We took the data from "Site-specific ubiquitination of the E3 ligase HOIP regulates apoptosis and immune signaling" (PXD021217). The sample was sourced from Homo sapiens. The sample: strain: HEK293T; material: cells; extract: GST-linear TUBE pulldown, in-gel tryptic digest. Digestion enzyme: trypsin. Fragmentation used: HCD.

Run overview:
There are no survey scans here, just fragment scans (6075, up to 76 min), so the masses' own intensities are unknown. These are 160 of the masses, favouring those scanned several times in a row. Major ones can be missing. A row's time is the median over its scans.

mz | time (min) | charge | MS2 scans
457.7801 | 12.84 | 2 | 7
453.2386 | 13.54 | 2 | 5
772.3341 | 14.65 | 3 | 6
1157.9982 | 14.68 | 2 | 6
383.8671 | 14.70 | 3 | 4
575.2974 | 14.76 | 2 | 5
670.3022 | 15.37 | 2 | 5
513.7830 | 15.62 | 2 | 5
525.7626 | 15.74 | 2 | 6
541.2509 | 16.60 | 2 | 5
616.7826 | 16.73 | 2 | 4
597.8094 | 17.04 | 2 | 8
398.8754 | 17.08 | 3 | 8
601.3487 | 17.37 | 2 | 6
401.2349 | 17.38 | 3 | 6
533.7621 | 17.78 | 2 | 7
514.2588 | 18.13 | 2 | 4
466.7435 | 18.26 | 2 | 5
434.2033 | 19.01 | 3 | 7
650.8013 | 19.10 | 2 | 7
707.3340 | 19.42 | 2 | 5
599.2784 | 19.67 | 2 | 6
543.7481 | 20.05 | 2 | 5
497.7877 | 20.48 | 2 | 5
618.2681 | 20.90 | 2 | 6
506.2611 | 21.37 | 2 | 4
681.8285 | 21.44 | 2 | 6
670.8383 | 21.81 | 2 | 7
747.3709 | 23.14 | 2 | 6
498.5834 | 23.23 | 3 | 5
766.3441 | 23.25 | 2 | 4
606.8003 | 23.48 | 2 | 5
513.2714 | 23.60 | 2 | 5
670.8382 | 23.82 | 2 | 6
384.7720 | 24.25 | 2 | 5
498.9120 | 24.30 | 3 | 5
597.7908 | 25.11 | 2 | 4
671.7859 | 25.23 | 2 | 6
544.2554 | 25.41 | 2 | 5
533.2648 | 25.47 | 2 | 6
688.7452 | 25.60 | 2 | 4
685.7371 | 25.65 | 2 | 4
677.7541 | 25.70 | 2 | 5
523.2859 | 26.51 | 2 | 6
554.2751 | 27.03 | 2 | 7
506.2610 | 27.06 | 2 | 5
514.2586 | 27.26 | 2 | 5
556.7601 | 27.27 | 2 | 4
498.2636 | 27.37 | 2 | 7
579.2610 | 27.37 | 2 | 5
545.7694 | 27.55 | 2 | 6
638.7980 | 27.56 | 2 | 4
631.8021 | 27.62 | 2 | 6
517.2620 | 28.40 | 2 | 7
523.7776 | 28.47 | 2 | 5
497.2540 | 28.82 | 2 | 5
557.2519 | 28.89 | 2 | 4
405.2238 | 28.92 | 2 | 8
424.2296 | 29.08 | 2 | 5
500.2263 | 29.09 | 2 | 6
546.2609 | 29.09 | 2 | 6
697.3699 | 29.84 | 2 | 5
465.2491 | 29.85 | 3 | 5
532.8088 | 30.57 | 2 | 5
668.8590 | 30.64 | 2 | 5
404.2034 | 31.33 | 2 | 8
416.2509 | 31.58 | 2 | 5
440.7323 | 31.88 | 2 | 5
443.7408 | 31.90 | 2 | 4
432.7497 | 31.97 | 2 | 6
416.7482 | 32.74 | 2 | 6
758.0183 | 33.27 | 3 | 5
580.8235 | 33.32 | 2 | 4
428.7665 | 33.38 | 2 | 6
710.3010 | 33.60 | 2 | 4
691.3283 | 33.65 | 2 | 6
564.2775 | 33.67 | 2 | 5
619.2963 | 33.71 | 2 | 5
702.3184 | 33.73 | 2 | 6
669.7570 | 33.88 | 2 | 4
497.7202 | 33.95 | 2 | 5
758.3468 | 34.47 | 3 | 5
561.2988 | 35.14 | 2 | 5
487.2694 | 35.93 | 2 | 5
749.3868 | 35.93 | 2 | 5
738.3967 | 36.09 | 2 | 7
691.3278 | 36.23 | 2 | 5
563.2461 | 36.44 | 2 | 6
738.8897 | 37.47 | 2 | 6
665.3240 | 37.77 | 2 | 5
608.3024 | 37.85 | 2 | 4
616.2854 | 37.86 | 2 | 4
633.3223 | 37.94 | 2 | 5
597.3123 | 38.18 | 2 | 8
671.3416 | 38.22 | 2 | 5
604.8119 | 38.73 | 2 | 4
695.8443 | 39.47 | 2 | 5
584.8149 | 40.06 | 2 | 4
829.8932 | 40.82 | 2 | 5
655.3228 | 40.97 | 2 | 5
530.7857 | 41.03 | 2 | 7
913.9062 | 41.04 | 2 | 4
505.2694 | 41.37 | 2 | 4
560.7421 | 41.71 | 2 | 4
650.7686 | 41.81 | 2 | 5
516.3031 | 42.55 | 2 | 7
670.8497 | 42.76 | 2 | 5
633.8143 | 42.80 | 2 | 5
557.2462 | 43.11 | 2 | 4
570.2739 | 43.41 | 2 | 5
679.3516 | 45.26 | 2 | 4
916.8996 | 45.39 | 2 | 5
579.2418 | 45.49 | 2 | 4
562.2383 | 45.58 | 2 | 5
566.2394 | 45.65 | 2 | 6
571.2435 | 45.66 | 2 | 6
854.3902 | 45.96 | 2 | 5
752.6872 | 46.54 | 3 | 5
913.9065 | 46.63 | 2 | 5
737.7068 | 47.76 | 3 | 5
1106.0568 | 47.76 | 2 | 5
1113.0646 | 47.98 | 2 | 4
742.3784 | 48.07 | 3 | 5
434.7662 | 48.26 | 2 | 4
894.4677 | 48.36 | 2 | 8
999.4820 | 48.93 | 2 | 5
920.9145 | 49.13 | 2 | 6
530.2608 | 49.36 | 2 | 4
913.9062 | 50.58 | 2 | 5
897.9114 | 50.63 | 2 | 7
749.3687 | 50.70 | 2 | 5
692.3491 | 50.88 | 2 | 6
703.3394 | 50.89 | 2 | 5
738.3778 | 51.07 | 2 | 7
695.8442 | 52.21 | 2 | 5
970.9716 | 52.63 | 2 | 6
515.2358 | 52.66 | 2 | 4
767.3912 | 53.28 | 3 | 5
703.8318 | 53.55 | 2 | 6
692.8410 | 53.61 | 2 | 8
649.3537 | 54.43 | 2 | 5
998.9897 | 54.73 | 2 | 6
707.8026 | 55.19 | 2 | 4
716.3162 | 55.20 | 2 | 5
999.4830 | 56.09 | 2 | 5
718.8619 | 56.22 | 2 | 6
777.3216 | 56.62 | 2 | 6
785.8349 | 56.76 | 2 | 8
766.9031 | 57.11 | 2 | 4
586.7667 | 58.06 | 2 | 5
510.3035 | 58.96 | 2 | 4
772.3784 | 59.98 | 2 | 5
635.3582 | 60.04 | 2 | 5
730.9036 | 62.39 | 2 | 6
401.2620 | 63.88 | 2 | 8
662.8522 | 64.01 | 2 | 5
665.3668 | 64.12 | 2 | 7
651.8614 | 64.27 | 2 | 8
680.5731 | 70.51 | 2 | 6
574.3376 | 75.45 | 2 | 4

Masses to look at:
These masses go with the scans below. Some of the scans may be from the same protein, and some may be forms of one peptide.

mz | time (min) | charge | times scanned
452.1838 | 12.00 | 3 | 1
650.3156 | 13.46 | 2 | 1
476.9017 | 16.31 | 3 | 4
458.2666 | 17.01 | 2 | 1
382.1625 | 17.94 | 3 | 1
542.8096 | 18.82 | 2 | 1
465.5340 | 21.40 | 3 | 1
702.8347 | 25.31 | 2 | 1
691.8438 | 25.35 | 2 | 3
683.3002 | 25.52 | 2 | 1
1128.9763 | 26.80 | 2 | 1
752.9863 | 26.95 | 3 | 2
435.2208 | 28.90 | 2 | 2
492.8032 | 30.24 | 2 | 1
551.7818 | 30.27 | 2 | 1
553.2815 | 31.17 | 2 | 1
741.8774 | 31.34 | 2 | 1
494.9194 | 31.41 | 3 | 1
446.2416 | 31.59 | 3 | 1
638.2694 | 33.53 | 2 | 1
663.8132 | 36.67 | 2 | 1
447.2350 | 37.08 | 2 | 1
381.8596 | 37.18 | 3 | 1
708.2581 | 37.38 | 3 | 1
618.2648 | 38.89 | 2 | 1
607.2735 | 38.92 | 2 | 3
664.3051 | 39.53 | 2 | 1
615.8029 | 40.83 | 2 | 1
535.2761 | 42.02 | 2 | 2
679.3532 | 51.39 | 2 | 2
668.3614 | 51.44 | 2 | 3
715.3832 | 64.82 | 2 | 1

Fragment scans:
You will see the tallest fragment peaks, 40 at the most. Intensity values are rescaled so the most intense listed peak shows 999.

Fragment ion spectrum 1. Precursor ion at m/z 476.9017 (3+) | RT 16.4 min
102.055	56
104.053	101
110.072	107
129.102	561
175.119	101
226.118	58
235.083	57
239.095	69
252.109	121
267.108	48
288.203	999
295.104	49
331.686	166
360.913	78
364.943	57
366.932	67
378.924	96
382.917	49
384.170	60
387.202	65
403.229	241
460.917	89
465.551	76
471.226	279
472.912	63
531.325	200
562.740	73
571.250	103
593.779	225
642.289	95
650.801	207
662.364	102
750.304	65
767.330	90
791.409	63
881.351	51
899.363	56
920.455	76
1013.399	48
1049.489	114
Shortlist: {"KNHEEEMKDLR": 0.99}
Source protein: Keratin, type I cytoskeletal 10 (KRT10, P13645) (or a close relative), a common contaminant
Annotation:
- imm(E), 102.055
- imm(M), 104.053
- imm(H), 110.072
- y1, 175.119
- b2-NH3, 226.118
- internal-NH, 252.109
- internal-HE, 267.108
- y2, 288.203
- y5²⁺, 331.686
- b6²⁺, 384.170
- y6-H2O²⁺, 387.202
- y3, 403.229
- parent-NH3³⁺, 471.226
- y4, 531.325
- b9-NH3²⁺, 562.740
- b9²⁺, 571.250
- y9²⁺, 593.779
- y10-NH3²⁺, 642.289
- y10²⁺, 650.801
- y5, 662.364
- b6-NH3, 750.304
- b6, 767.330
- y6, 791.409
- b7-NH3, 881.351
- y7, 920.455
- y8, 1049.489

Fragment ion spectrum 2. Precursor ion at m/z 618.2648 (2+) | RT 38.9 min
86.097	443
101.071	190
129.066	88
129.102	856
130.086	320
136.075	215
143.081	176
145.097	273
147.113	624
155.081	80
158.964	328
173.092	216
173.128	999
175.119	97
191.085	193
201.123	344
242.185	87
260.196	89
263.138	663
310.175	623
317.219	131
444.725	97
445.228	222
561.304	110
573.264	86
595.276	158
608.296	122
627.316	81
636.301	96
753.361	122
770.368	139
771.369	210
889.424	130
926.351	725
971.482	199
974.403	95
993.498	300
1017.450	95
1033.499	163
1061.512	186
Shortlist: {"SMQDVVEDYK with a sodium ion in place of a proton (+21.982 Da) (unlocalised)": 0.40}
Source protein: Keratin, type II cytoskeletal 1b (KRT77, Q7Z794) (or a close relative), a common contaminant, if the peptide is right
Annotation:
- imm(Q), 101.071
- y1-H2O, 129.102
- y1-NH3, 130.086
- imm(Y), 136.075
- y1, 147.113
- a2, 191.085
- y2, 310.175
- b8, 926.351
- y8, 1017.450

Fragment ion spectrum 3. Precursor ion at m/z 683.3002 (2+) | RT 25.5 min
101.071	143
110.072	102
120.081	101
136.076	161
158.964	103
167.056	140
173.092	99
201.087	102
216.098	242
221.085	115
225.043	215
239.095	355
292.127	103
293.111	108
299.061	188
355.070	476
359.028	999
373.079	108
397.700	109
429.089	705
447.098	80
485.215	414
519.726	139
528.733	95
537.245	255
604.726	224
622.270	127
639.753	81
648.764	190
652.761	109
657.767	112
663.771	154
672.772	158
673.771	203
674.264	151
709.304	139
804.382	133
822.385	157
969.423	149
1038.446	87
Shortlist: {"AEFHHSIM(ox)SQY": 0.99}
Source protein: Desmoglein-1 (DSG1, Q02413), a common contaminant
Annotation:
- imm(Q), 101.071
- imm(H), 110.072
- imm(F), 120.081
- imm(Y), 136.076
- a2, 173.092
- b2, 201.087
- y2-H2O, 292.127
- y2-NH3, 293.111
- b4, 485.215
- b9-H2O²⁺, 519.726
- b9²⁺, 528.733
- b5, 622.270
- b6, 709.304
- b7-H2O, 804.382
- b7, 822.385
- b8, 969.423
- b9-H2O, 1038.446

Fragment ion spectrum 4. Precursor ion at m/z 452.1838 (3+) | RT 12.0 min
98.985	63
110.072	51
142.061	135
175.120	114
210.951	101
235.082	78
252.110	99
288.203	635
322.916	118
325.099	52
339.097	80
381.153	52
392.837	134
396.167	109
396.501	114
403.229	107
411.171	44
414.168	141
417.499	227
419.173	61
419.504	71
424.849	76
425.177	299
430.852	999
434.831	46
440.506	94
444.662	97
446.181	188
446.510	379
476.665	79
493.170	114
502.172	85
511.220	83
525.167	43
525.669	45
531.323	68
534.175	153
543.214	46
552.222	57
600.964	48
Against scan 1, this peptide measures about 74.15 Da lighter. Recurring here: that scan's y1, y2, y3 and y4. Shifted by that mass, divided by the ion's charge: that scan's b9²⁺ to 534.175 (b8²⁺ here).
Shortlist: {"NHEEEM(ox)KDLR plus a calcium ion in place of two protons (+37.947 Da), site not determined": 0.90}
Source protein: Keratin, type I cytoskeletal 10 (KRT10, P13645) (or a close relative), a common contaminant
Annotation:
- imm(H), 110.072
- y1, 175.120
- b2-NH3, 235.082
- b2, 252.110
- y2, 288.203
- b5²⁺, 339.097
- b3, 381.153
- y3, 403.229
- y6-H2O²⁺, 414.168
- parent-CH4SO³⁺, 430.852
- parent-H2O³⁺, 446.181
- parent-NH3³⁺, 446.510
- b7²⁺, 476.665
- b4-NH3, 493.170
- b8-H2O²⁺, 525.167
- b8-NH3²⁺, 525.669
- y4, 531.323
- b8²⁺, 534.175
- y8-H2O²⁺, 543.214
- y8²⁺, 552.222

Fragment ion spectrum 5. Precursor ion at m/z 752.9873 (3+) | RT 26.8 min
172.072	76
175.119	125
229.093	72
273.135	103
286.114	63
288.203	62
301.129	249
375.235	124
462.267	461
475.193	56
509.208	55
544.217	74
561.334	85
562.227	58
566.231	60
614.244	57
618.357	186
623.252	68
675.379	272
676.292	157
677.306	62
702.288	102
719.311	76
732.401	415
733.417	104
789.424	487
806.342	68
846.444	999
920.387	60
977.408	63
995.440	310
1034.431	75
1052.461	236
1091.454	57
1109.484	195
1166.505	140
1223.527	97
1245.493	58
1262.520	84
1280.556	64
Shortlist: {"HYSSSR[+0.9840]SGGGGGGGGC[+45.9877]GGGGGVSSLR": 0.40}
Source protein: Keratin, type I cytoskeletal 10 (KRT10, P13645) (or a close relative), a common contaminant, if the peptide is right
Annotation:
- internal-GGG, 172.072
- y1, 175.119
- b4-H2O²⁺, 229.093
- a2, 273.135
- y2, 288.203
- b2, 301.129
- y3, 375.235
- y4, 462.267
- b4, 475.193
- b11-NH3²⁺, 509.208
- b5-H2O, 544.217
- y5, 561.334
- b5, 562.227
- b13-NH3²⁺, 566.231
- y6, 618.357
- b15-NH3²⁺, 623.252
- y7, 675.379
- b6-NH3, 702.288
- b6, 719.311
- y8, 732.401
- y9, 789.424
- b7, 806.342
- y10, 846.444
- b9, 920.387
- b10, 977.408
- y11, 995.440
- b11, 1034.431
- y12, 1052.461
- b12, 1091.454
- y13, 1109.484
- y14, 1166.505
- y15, 1223.527
- b15-NH3, 1245.493
- b15, 1262.520
- y16, 1280.556

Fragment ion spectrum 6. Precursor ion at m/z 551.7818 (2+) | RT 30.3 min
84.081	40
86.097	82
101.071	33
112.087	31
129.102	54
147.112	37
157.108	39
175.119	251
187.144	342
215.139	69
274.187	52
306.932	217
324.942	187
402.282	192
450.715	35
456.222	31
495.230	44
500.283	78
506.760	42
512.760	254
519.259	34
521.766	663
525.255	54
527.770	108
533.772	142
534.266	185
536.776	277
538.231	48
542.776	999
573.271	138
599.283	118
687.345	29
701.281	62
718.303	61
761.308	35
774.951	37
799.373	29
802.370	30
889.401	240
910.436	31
Shortlist: {"LASYLDKVR with a calcium ion in place of two protons (+37.947 Da); the site is not settled": 0.30}
Source protein: Keratin, type I cytoskeletal 10 (KRT10, P13645) (or a close relative), a common contaminant, if the peptide is right
Annotation:
- imm(K-NH3), 84.081
- imm(L/I), 86.097
- imm(R-NH3), 112.087
- y1-H2O, 157.108
- y1, 175.119
- y2, 274.187
- y3, 402.282
- y7-H2O²⁺, 450.715
- b8-NH3²⁺, 456.222
- y4-NH3, 538.231
- parent-H2O²⁺, 542.776
- b6, 701.281
- b8-H2O, 910.436

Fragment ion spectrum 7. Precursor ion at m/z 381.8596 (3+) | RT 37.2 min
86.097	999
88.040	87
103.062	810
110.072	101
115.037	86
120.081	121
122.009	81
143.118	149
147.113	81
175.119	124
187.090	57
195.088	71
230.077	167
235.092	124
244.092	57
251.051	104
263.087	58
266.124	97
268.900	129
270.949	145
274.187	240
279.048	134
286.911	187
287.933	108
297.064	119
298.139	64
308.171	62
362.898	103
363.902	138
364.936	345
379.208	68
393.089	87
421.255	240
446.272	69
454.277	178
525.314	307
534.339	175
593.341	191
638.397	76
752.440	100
Shortlist: {"LC[+45.9877]ENIAGHLK": 0.90}
Source protein: Catalase (CAT, P04040)
Annotation:
- imm(L/I), 86.097
- imm(H), 110.072
- y1, 147.113
- a2, 235.092
- b2, 263.087
- internal-AGH, 266.124
- internal-GHL, 308.171
- internal-IAGH, 379.208
- internal-C[+45.9877]EN, 393.089
- y4, 454.277
- y5, 525.314
- y6, 638.397
- y7, 752.440

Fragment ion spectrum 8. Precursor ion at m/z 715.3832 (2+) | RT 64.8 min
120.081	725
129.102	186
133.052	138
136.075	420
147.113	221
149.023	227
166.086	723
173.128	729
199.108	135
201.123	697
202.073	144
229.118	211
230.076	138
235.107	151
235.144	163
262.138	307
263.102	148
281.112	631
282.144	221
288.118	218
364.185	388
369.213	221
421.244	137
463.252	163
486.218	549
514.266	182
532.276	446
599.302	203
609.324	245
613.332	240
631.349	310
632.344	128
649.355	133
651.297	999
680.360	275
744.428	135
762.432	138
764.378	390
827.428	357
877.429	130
Shortlist: no peptide assigned

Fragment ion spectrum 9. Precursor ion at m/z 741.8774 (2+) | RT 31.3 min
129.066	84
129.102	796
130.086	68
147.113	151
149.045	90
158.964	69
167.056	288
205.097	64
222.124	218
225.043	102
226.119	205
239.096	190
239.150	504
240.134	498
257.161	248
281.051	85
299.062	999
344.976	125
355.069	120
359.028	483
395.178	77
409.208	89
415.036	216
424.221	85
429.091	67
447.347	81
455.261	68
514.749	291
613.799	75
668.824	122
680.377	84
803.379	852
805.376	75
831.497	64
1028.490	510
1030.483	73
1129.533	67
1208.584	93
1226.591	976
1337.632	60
Shortlist: {"KQPTPQPPVDC[+45.9877]VK": 0.90}
Source protein: Loricrin (LORICRIN, P23490)
Annotation:
- y1-H2O, 129.102
- y1-NH3, 130.086
- y1, 147.113
- internal-QP, 226.119
- b2-H2O, 239.150
- b2-NH3, 240.134
- b2, 257.161
- y3, 395.178
- internal-PPVD, 409.208
- internal-QPTP, 424.221
- b4, 455.261
- y9²⁺, 514.749
- y11²⁺, 613.799
- b12²⁺, 668.824
- b6, 680.377
- y7, 803.379
- y9, 1028.490
- y10, 1129.533
- y11-H2O, 1208.584
- y11, 1226.591
- y12-NH3, 1337.632

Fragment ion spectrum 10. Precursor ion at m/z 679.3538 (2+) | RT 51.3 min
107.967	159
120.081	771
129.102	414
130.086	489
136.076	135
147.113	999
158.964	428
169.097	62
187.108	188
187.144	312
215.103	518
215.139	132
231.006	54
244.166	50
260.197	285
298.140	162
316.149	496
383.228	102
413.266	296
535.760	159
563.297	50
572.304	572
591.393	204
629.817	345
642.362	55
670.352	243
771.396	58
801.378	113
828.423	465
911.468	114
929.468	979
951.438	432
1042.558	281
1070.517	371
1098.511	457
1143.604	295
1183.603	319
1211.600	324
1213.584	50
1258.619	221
Shortlist: {"VDTLTGEVNFLK and a sodium ion in place of a proton (+21.982 Da), position not fixed by the fragments": 0.90}
Source protein: Keratin, type II cytoskeletal 1b (KRT77, Q7Z794) (or a close relative), a common contaminant
Annotation:
- imm(F), 120.081
- y1-H2O, 129.102
- y1-NH3, 130.086
- y1, 147.113
- a2, 187.108
- internal-TL-CO, 187.144
- b2, 215.103
- internal-TL, 215.139
- y2, 260.197
- b3-H2O, 298.140
- b3, 316.149
- y10-H2O²⁺, 563.297
- y10²⁺, 572.304
- y11²⁺, 629.817
- parent-H2O²⁺, 670.352
- y6, 771.396
- y7, 828.423
- y8-H2O, 911.468
- y8, 929.468
- b9, 951.438
- y9, 1042.558
- a10, 1070.517
- b10, 1098.511
- y10, 1143.604
- a11, 1183.603
- b11, 1211.600
- y11, 1258.619

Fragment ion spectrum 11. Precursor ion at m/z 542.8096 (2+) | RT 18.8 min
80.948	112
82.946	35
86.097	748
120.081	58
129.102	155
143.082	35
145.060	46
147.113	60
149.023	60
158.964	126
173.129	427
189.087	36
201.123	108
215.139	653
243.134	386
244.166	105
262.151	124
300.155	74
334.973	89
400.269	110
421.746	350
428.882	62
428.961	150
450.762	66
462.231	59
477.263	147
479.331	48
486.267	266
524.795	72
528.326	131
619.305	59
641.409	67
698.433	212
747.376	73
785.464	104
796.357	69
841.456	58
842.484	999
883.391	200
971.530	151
Shortlist: {"LEGSGLQRPK": 0.99}
Source protein: Protein-glutamine gamma-glutamyltransferase K (TGM1, P22735)
Annotation:
- imm(L/I), 86.097
- y1-H2O, 129.102
- internal-GS, 145.060
- y1, 147.113
- a2, 215.139
- b2, 243.134
- y2, 244.166
- b3, 300.155
- y3, 400.269
- y8²⁺, 421.746
- y9-H2O²⁺, 477.263
- y9²⁺, 486.267
- y4, 528.326
- y5, 641.409
- y6, 698.433
- y7, 785.464
- b8, 841.456
- y8, 842.484
- y9, 971.530

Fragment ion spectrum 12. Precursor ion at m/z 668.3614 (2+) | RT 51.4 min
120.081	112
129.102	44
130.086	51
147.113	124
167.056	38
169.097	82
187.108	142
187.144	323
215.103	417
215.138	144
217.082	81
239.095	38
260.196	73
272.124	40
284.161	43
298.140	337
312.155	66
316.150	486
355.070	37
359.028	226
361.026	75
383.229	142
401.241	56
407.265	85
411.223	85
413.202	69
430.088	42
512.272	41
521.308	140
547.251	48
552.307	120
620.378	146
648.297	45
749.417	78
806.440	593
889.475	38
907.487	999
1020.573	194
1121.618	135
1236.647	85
Against scan 10, this peptide measures about 21.98 Da lighter. Recurring here: scan 10's b2, b3, y1 and y2. Moved by the same mass: that scan's y6 to 749.417, y7 to 806.440, y8 to 907.487, y9 to 1020.573, y10 to 1121.618.
Shortlist: {"VDTLTGEVNFLK": 0.99}
Source protein: Keratin, type II cytoskeletal 1b (KRT77, Q7Z794) (or a close relative), a common contaminant
Annotation:
- imm(F), 120.081
- y1-H2O, 129.102
- y1-NH3, 130.086
- y1, 147.113
- a2, 187.108
- internal-TL-CO, 187.144
- b2, 215.103
- internal-TL, 215.138
- internal-DT, 217.082
- y2, 260.196
- b3-H2O, 298.140
- b3, 316.150
- y3, 407.265
- b4-H2O, 411.223
- b5-H2O, 512.272
- y4, 521.308
- y10-H2O²⁺, 552.307
- y5, 620.378
- y6, 749.417
- y7, 806.440
- y8-H2O, 889.475
- y8, 907.487
- y9, 1020.573
- y10, 1121.618
- y11, 1236.647

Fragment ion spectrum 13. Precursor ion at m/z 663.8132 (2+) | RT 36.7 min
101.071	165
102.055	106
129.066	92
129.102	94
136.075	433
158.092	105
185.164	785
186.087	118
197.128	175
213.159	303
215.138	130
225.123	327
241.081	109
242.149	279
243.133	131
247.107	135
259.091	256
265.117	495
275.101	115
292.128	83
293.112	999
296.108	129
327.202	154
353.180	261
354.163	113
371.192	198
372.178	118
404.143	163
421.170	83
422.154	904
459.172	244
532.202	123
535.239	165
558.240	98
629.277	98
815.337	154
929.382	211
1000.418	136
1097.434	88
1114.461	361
Shortlist: {"LVNANGEAVYC[+45.9877]K": 0.90}
Source protein: Catalase (CAT, P04040)
Annotation:
- imm(E), 102.055
- y1-H2O, 129.102
- imm(Y), 136.075
- a2, 185.164
- b2, 213.159
- y2, 296.108
- b3, 327.202
- y3, 459.172
- y4, 558.240
- y5, 629.277
- y7, 815.337
- y8, 929.382
- y9, 1000.418
- y10-NH3, 1097.434
- y10, 1114.461

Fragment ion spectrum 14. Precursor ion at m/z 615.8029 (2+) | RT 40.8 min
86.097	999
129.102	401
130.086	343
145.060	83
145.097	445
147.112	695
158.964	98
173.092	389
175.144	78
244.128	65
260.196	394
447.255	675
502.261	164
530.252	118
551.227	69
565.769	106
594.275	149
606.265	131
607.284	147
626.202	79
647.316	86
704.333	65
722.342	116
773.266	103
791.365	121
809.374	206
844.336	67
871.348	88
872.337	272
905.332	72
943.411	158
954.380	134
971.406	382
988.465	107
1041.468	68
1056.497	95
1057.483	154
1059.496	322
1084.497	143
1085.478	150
Shortlist: {"TGSENDFVVLK with a sodium ion in place of a proton (+21.982 Da); the site is not settled": 0.90}
Source protein: Keratin, type II cytoskeletal 1b (KRT77, Q7Z794) (or a close relative), a common contaminant
Annotation:
- imm(L/I), 86.097
- y1-H2O, 129.102
- y1-NH3, 130.086
- internal-GS, 145.060
- y1, 147.112
- y2, 260.196
- parent-NH3²⁺, 607.284
- b6, 626.202
- b7, 773.266
- b8, 872.337
- a9, 943.411
- b9-NH3, 954.380
- b9, 971.406
- a10, 1056.497
- b10, 1084.497

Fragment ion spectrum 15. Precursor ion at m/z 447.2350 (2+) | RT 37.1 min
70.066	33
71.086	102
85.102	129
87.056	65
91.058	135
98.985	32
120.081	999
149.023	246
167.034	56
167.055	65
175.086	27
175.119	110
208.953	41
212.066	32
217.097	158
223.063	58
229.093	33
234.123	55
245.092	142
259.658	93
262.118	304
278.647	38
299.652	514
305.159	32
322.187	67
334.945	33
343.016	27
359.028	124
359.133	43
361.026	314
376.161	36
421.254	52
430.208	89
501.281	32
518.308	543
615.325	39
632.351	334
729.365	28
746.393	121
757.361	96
Shortlist: {"FNNPVFR": 0.99}
Source protein: E3 ubiquitin-protein ligase RNF31 (RNF31, Q96EP0)
Annotation:
- imm(P), 70.066
- imm(N), 87.056
- imm(F), 120.081
- y1, 175.119
- internal-NN, 229.093
- a2, 234.123
- b2-NH3, 245.092
- y4²⁺, 259.658
- b2, 262.118
- y2-NH3, 305.159
- y2, 322.187
- b3-NH3, 359.133
- b3, 376.161
- y3, 421.254
- y4-NH3, 501.281
- y4, 518.308
- y5-NH3, 615.325
- y5, 632.351
- y6-NH3, 729.365
- y6, 746.393

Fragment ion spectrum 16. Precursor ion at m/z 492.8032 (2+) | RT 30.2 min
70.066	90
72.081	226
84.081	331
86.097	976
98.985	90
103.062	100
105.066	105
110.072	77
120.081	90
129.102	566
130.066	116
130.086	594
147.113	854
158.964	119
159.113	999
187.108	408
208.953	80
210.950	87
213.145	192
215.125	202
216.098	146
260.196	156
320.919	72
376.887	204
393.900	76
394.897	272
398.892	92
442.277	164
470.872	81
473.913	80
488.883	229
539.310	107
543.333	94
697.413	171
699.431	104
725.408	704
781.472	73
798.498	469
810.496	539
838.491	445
Shortlist: {"SVVRPWIK": 0.99}
Source protein: Histidine ammonia-lyase (HAL, P42357)
Annotation:
- imm(P), 70.066
- imm(V), 72.081
- imm(K-NH3), 84.081
- imm(L/I), 86.097
- y1-H2O, 129.102
- y1-NH3, 130.086
- y1, 147.113
- a2, 159.113
- b2, 187.108
- y2, 260.196
- b4, 442.277
- internal-VRPW, 539.310
- y4, 543.333
- a6, 697.413
- y5, 699.431
- b6, 725.408
- y6-NH3, 781.472
- y6, 798.498
- a7, 810.496
- b7, 838.491

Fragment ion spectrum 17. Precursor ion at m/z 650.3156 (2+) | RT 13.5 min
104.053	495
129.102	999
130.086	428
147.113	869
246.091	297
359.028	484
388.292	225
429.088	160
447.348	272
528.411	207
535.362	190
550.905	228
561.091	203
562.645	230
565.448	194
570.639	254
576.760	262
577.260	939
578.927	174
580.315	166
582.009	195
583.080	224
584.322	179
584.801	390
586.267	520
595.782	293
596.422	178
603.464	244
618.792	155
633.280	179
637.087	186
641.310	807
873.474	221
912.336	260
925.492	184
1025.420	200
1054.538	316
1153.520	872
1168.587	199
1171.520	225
Shortlist: {"MNEEKEELKK + a sodium ion in place of a proton (+21.982 Da) (site open)": 0.90}
Source protein: TNFAIP3-interacting protein 1 (TNIP1, Q15025)
Annotation:
- imm(M), 104.053
- y1-H2O, 129.102
- y1-NH3, 130.086
- y1, 147.113
- b2, 246.091
- y3, 388.292
- b9²⁺, 577.260
- y9²⁺, 584.801
- parent-H2O²⁺, 641.310
- b7, 912.336
- y7, 925.492
- b8, 1025.420
- y8, 1054.538
- b9, 1153.520
- y9, 1168.587

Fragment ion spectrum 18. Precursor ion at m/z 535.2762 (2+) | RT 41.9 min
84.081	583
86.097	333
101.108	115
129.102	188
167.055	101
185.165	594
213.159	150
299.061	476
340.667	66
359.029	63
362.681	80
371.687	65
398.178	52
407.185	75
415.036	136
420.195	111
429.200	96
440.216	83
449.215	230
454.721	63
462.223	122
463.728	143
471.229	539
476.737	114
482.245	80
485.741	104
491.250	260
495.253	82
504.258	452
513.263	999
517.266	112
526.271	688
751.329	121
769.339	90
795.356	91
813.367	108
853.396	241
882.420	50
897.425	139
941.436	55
Shortlist: {"VLDELTLTK and a calcium ion in place of two protons (+37.947 Da), position not fixed by the fragments": 0.30}
Source protein: Keratin, type I cytoskeletal 10 (KRT10, P13645) (or a close relative), a common contaminant, if the peptide is right
Annotation:
- imm(K-NH3), 84.081
- imm(L/I), 86.097
- imm(K), 101.108
- y1-H2O, 129.102
- a2, 185.165
- b2, 213.159
- y6-H2O²⁺, 362.681
- y6²⁺, 371.687
- y7-H2O²⁺, 420.195
- y7²⁺, 429.200
- y8-H2O²⁺, 476.737
- y8²⁺, 485.741
- parent-H2O²⁺, 526.271

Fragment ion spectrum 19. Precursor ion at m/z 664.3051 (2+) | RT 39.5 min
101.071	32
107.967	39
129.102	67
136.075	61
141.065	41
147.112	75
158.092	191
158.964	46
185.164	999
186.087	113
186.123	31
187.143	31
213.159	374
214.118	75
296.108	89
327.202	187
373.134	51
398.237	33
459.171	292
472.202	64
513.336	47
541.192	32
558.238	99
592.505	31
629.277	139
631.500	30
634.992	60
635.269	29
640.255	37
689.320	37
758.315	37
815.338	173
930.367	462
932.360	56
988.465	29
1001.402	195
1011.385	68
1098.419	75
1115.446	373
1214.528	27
Relative to scan 13, this peptide measures about 0.98 Da heavier. The peaks in common include that scan's b2, b3, y2, y3, y4, y5 and y7. Moved by the same mass: that scan's y8 to 930.367, y9 to 1001.402, y10 to 1115.446.
Shortlist: {"LVNAN[+0.9840]GEAVYC[+45.9877]K": 0.90}
Source protein: Catalase (CAT, P04040)
Annotation:
- y1-H2O, 129.102
- imm(Y), 136.075
- y1, 147.112
- internal-NA-CO, 158.092
- a2, 185.164
- internal-NA, 186.087
- internal-VN-CO, 186.123
- b2, 213.159
- internal-VN, 214.118
- y2, 296.108
- b3, 327.202
- internal-AN[+0.9840]GE, 373.134
- b4, 398.237
- y3, 459.171
- y4, 558.238
- y5, 629.277
- y6, 758.315
- y7, 815.338
- y8, 930.367
- y9, 1001.402
- y10-NH3, 1098.419
- y10, 1115.446

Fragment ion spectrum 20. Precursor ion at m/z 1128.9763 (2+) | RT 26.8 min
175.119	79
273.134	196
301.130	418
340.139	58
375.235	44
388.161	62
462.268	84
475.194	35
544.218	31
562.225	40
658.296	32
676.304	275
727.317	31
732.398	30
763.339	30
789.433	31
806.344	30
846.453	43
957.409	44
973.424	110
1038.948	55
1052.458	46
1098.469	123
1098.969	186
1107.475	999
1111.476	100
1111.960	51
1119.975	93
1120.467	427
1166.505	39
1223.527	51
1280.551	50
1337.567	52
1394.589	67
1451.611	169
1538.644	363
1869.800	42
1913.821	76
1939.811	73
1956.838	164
Shortlist: {"HYSSSR[+0.9840]SGGGGGGGGC[+45.9877]GGGGGVSSLR": 0.40}
Source protein: Keratin, type I cytoskeletal 10 (KRT10, P13645) (or a close relative), a common contaminant, if the peptide is right
Annotation:
- y1, 175.119
- a2, 273.134
- b2, 301.130
- y3, 375.235
- b3, 388.161
- y4, 462.268
- b4, 475.194
- b5-H2O, 544.218
- b5, 562.225
- y8, 732.398
- b7, 806.344
- y12, 1052.458
- parent-H2O²⁺, 1119.975
- parent-NH3²⁺, 1120.467
- y14, 1166.505
- y15, 1223.527
- y16, 1280.551
- y17, 1337.567
- y18, 1394.589
- y19, 1451.611
- y20, 1538.644
- y23, 1869.800
- y24-NH3, 1939.811
- y24, 1956.838

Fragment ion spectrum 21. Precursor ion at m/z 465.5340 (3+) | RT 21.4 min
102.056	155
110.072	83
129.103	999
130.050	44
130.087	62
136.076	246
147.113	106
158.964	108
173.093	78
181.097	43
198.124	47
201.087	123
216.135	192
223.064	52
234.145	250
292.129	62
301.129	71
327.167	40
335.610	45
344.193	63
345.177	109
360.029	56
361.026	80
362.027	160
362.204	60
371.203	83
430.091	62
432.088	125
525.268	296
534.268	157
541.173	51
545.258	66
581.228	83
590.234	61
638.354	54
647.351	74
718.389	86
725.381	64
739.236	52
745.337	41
Shortlist: {"TEINSDDEQESK": 0.75}
Source protein: Condensin complex subunit 3 (NCAPG, Q9BPX3), if the peptide is right
Annotation:
- imm(E), 102.056
- y1-H2O, 129.103
- y1-NH3, 130.087
- y1, 147.113
- y3-H2O²⁺, 173.093
- y2-H2O, 216.135
- y2, 234.145
- y3-H2O, 345.177
- b5, 545.258

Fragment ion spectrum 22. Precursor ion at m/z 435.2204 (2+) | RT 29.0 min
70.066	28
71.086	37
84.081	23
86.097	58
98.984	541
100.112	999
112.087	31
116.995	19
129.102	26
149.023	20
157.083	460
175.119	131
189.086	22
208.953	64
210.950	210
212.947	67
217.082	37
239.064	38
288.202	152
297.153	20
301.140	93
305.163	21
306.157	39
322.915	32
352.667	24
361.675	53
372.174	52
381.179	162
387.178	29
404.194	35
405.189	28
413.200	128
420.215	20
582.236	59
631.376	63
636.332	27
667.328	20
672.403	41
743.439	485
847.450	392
Shortlist: unknown

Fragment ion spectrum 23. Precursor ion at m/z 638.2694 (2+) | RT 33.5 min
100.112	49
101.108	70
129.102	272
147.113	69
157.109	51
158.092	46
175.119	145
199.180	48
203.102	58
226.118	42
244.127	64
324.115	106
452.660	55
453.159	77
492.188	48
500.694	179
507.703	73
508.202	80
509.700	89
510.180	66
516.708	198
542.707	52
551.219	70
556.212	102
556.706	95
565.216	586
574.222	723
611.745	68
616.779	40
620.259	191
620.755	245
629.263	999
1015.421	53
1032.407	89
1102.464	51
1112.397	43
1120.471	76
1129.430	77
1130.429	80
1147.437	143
Shortlist: unidentified

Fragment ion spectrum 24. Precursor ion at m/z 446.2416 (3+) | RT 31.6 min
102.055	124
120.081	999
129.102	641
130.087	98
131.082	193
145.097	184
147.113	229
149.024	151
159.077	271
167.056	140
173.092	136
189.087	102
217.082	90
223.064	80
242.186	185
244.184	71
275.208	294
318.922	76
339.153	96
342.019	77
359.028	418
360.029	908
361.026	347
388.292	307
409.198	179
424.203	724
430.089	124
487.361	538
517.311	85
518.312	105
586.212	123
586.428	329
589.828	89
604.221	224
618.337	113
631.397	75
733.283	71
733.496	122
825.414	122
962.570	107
Shortlist: {"TGSENDFVVLKK": 0.99}
Source protein: Keratin, type II cytoskeletal 1b (KRT77, Q7Z794) (or a close relative), a common contaminant
Annotation:
- imm(E), 102.055
- imm(F), 120.081
- y1-H2O, 129.102
- y1-NH3, 130.087
- a2, 131.082
- y1, 147.113
- b2, 159.077
- internal-SE-CO, 189.087
- internal-SE, 217.082
- internal-LK, 242.186
- y4²⁺, 244.184
- y2, 275.208
- y3, 388.292
- y4, 487.361
- b6-H2O, 586.212
- y5, 586.428
- y10²⁺, 589.828
- b6, 604.221
- y11²⁺, 618.337
- b7-H2O, 733.283
- y6, 733.496
- y8, 962.570

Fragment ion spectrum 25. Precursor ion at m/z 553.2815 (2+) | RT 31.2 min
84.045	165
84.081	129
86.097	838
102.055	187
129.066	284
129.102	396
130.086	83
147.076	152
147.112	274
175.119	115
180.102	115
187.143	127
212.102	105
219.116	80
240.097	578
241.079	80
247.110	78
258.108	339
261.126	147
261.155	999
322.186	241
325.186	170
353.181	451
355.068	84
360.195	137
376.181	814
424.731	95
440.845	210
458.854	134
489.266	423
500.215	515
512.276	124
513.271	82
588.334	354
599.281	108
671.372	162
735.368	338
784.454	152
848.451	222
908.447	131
Shortlist: {"EQIM(ox)VLN(deam)NK": 0.95}
Source protein: Keratin, type II cytoskeletal 1b (KRT77, Q7Z794) (or a close relative), a common contaminant
Annotation:
- imm(E-H2O), 84.045
- imm(K-NH3), 84.081
- imm(L/I), 86.097
- a1, 102.055
- y1-H2O, 129.102
- y1-NH3, 130.086
- y1, 147.112
- internal-M(ox)V-CO, 219.116
- b2-H2O, 240.097
- b2-NH3, 241.079
- internal-M(ox)V, 247.110
- b2, 258.108
- internal-IM(ox), 261.126
- y2, 261.155
- b3-H2O, 353.181
- internal-IM(ox)V, 360.195
- y3, 376.181
- y7²⁺, 424.731
- y4, 489.266
- b4-H2O, 500.215
- y5, 588.334
- b5-H2O, 599.281
- y6-CH4SO, 671.372
- y6, 735.368
- y7-CH4SO, 784.454
- y7, 848.451

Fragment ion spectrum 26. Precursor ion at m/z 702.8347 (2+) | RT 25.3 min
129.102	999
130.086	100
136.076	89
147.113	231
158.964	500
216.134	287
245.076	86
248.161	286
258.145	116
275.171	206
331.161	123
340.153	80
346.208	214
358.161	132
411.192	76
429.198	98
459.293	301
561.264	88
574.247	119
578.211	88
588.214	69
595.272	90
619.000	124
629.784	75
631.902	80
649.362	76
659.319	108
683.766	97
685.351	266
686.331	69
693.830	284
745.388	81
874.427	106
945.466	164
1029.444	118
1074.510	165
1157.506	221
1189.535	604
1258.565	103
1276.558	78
Shortlist: unidentified

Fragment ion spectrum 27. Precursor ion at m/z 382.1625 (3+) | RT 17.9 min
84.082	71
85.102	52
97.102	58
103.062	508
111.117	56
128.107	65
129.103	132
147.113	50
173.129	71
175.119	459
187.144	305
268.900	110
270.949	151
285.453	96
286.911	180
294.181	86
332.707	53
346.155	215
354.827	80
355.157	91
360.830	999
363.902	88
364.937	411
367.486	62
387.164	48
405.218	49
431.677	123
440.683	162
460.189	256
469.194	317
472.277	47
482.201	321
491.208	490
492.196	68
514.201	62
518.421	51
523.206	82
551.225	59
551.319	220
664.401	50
Shortlist: no reliable match

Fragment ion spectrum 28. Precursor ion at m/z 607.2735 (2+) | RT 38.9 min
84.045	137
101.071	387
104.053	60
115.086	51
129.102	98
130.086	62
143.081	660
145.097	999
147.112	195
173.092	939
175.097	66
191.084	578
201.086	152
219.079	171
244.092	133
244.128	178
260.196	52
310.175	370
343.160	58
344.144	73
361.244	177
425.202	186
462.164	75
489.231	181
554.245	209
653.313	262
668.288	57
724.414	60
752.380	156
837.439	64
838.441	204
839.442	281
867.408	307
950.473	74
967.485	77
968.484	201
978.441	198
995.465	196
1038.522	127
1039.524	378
Shortlist: {"SMQDVVEDYK": 0.99}
Source protein: Keratin, type II cytoskeletal 1b (KRT77, Q7Z794) (or a close relative), a common contaminant
Annotation:
- imm(E-H2O), 84.045
- imm(Q), 101.071
- imm(M), 104.053
- y1-H2O, 129.102
- y1-NH3, 130.086
- y1, 147.112
- a2, 191.084
- b2, 219.079
- y2, 310.175
- internal-QDV, 343.160
- internal-VED, 344.144
- y3, 425.202
- b4, 462.164
- y8-H2O²⁺, 489.231
- y4, 554.245
- y5, 653.313
- y6, 752.380
- y7, 867.408
- y8-NH3, 978.441
- y8, 995.465

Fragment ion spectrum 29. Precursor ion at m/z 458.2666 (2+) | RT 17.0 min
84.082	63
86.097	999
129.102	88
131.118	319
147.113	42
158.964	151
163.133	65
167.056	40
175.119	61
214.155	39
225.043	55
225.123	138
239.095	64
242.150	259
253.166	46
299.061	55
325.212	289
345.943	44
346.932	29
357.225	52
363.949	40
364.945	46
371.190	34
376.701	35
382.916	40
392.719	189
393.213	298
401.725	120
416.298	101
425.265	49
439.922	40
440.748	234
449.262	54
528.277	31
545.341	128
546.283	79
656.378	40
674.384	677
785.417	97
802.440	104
Shortlist: {"LQEELRK": 0.75}
Annotation:
- imm(K-NH3), 84.082
- imm(L/I), 86.097
- y1-H2O, 129.102
- y1, 147.113
- a2, 214.155
- b2-NH3, 225.123
- b2, 242.150
- b3, 371.190
- b6-NH3²⁺, 376.701
- y6-H2O²⁺, 392.719
- y6-NH3²⁺, 393.213
- y6²⁺, 401.725
- y3, 416.298
- parent-H2O²⁺, 449.262
- internal-EELR, 528.277
- y4, 545.341
- y5-H2O, 656.378
- y5, 674.384
- y6-NH3, 785.417
- y6, 802.440

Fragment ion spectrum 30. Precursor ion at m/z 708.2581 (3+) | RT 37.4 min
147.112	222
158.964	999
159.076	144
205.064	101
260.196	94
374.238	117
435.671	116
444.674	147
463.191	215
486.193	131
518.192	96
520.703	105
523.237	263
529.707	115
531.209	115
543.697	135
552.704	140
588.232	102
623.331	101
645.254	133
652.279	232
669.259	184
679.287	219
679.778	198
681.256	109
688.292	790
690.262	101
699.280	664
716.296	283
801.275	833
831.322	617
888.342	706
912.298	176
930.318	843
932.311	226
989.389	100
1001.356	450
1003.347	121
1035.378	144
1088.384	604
Shortlist: {"GSDRDGGADGM[+15.9949]SAEC[+45.9877]EC[+45.9877]NIK": 0.90}
Source protein: Desmoglein-1 (DSG1, Q02413), a common contaminant
Annotation:
- y1, 147.112
- internal-SA, 159.076
- internal-GM[+15.9949], 205.064
- y2, 260.196
- y3, 374.238
- b10-H2O²⁺, 435.671
- b10²⁺, 444.674
- b11²⁺, 518.192
- y4, 523.237
- b5, 531.209
- b12-H2O²⁺, 552.704
- b6, 588.232
- b7, 645.254
- y5, 652.279
- b8, 716.296
- y6, 801.275
- b9, 831.322
- b10, 888.342
- y7-H2O, 912.298
- y7, 930.318
- y8, 1001.356
- b11, 1035.378
- y9, 1088.384

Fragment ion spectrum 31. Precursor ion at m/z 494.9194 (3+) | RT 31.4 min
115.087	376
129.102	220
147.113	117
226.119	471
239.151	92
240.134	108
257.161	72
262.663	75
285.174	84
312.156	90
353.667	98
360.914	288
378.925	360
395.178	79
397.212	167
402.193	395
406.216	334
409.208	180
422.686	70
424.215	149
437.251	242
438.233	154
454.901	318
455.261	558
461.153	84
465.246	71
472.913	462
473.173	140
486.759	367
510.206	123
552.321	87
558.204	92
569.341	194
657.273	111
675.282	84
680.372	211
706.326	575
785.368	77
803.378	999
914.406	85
Same neutral mass as scan 9, in a different charge state and at about the same time. Recurring here: that scan's b2, b4, b6, y1, y3 and y7.
Shortlist: {"KQPTPQPPVDC[+45.9877]VK": 0.90}
Source protein: Loricrin (LORICRIN, P23490)
Annotation:
- y1-H2O, 129.102
- y1, 147.113
- internal-QP, 226.119
- b2-H2O, 239.151
- b2-NH3, 240.134
- b2, 257.161
- internal-PVD, 312.156
- y6²⁺, 353.667
- y3, 395.178
- y7²⁺, 402.193
- internal-PPVD, 409.208
- b4-H2O, 437.251
- b4-NH3, 438.233
- b4, 455.261
- internal-PVDC[+45.9877], 461.153
- y4, 510.206
- internal-PPVDC[+45.9877], 558.204
- internal-PPVDC[+45.9877]V, 657.273
- b6, 680.372
- y6, 706.326
- y7-H2O, 785.368
- y7, 803.378
- y8-NH3, 914.406

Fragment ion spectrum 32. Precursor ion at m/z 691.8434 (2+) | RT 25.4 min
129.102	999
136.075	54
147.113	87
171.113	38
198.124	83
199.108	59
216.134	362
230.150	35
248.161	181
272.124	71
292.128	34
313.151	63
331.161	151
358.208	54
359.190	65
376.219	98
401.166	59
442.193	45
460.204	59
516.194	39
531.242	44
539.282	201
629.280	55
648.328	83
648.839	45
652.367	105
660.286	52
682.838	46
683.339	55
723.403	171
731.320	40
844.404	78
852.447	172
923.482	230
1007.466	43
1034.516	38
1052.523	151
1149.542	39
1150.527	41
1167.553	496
Shortlist: {"SKDEAEALYQTK": 0.99}
Source protein: Keratin, type II cytoskeletal 1b (KRT77, Q7Z794) (or a close relative), a common contaminant
Annotation:
- y1-H2O, 129.102
- imm(Y), 136.075
- y1, 147.113
- b2-H2O, 198.124
- b2-NH3, 199.108
- b2, 216.134
- y2-H2O, 230.150
- y2, 248.161
- internal-AEA, 272.124
- internal-YQ, 292.128
- b3-H2O, 313.151
- b3, 331.161
- y3-H2O, 358.208
- y3-NH3, 359.190
- y3, 376.219
- internal-EAEA, 401.166
- b4-H2O, 442.193
- b4, 460.204
- b5, 531.242
- y4, 539.282
- y11²⁺, 648.328
- y5, 652.367
- b6, 660.286
- parent-H2O²⁺, 682.838
- parent-H2O²⁺ M+1, 683.339
- y6, 723.403
- b7, 731.320
- b8, 844.404
- y7, 852.447
- y8, 923.482
- b9, 1007.466
- y9-H2O, 1034.516
- y9, 1052.523
- y10-H2O, 1149.542
- y10-NH3, 1150.527
- y10, 1167.553

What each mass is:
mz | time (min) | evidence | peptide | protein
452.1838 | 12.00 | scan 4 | NHEEEM(ox)KDLR with a calcium ion in place of two protons (+37.947 Da); the site is not settled | KRT10 (or a close relative), a contaminant
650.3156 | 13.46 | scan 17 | MNEEKEELKK, carrying a sodium ion in place of a proton (+21.982 Da) at an undetermined site | TNIP1
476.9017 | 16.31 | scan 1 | KNHEEEMKDLR | KRT10 (or a close relative), a contaminant
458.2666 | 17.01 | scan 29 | LQEELRK (uncertain) | -
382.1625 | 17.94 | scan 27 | unassigned | -
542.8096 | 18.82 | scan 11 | LEGSGLQRPK | TGM1
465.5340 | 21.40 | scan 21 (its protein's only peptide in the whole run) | TEINSDDEQESK (uncertain) | NCAPG, if the peptide is right (rests on one peptide)
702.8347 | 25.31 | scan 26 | unassigned | -
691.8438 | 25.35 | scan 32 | SKDEAEALYQTK | KRT77 (or a close relative), a contaminant
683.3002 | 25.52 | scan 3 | AEFHHSIM(ox)SQY | DSG1, a contaminant
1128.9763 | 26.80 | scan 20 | HYSSSR[+0.9840]SGGGGGGGGC[+45.9877]GGGGGVSSLR (only a guess) | KRT10 (or a close relative), a contaminant, if the peptide is right
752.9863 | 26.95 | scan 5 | HYSSSR[+0.9840]SGGGGGGGGC[+45.9877]GGGGGVSSLR (only a guess) | KRT10 (or a close relative), a contaminant, if the peptide is right
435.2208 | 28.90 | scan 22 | unassigned | -
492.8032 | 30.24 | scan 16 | SVVRPWIK | HAL
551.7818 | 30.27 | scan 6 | LASYLDKVR and a calcium ion in place of two protons (+37.947 Da), position not fixed by the fragments (only a guess) | KRT10 (or a close relative), a contaminant, if the peptide is right
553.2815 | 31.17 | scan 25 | EQIM(ox)VLN(deam)NK | KRT77 (or a close relative), a contaminant
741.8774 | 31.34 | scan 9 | KQPTPQPPVDC[+45.9877]VK | LORICRIN
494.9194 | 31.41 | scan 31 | KQPTPQPPVDC[+45.9877]VK | LORICRIN
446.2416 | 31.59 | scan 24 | TGSENDFVVLKK | KRT77 (or a close relative), a contaminant
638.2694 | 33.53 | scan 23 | unassigned | -
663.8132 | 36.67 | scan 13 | LVNANGEAVYC[+45.9877]K | CAT
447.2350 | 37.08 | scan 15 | FNNPVFR | RNF31
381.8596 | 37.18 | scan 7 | LC[+45.9877]ENIAGHLK | CAT
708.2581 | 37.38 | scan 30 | GSDRDGGADGM[+15.9949]SAEC[+45.9877]EC[+45.9877]NIK | DSG1, a contaminant
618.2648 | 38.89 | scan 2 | SMQDVVEDYK with a sodium ion in place of a proton (+21.982 Da); the site is not settled (only a guess) | KRT77 (or a close relative), a contaminant, if the peptide is right
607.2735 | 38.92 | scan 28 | SMQDVVEDYK | KRT77 (or a close relative), a contaminant
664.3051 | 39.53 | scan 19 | LVNAN[+0.9840]GEAVYC[+45.9877]K | CAT
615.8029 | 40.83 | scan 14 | TGSENDFVVLK with a sodium ion in place of a proton (+21.982 Da); the site is not settled | KRT77 (or a close relative), a contaminant
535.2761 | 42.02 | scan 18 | VLDELTLTK + a calcium ion in place of two protons (+37.947 Da) (site open) (only a guess) | KRT10 (or a close relative), a contaminant, if the peptide is right
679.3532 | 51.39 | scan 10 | VDTLTGEVNFLK and a sodium ion in place of a proton (+21.982 Da), position not fixed by the fragments | KRT77 (or a close relative), a contaminant
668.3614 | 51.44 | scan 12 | VDTLTGEVNFLK | KRT77 (or a close relative), a contaminant
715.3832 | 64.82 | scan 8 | unassigned | -

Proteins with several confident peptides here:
- Scans 1 and 4: 2 peptides of Keratin, type I cytoskeletal 10 (KRT10, P13645), a common contaminant. These scans cover residues 285-295 of its 584 residues. Scans 5, 6, 18 and 20 may belong here too.
- Scans 3 and 30: 2 peptides of Desmoglein-1 (DSG1, Q02413), a common contaminant. These scans cover residues 239-258 and 355-365 of its 1049 residues.
- Scans 7, 13 and 19: 2 peptides of Catalase (CAT, P04040). These scans cover residues 222-233 and 459-468 of its 527 residues.
- Scans 10, 12, 14, 24, 25, 28 and 32: 6 peptides of Keratin, type II cytoskeletal 1b (KRT77, Q7Z794), a common contaminant. These scans cover residues 166-174, 242-251, 262-273, 289-300 and 349-360 of its 578 residues. Scan 2 may belong here too.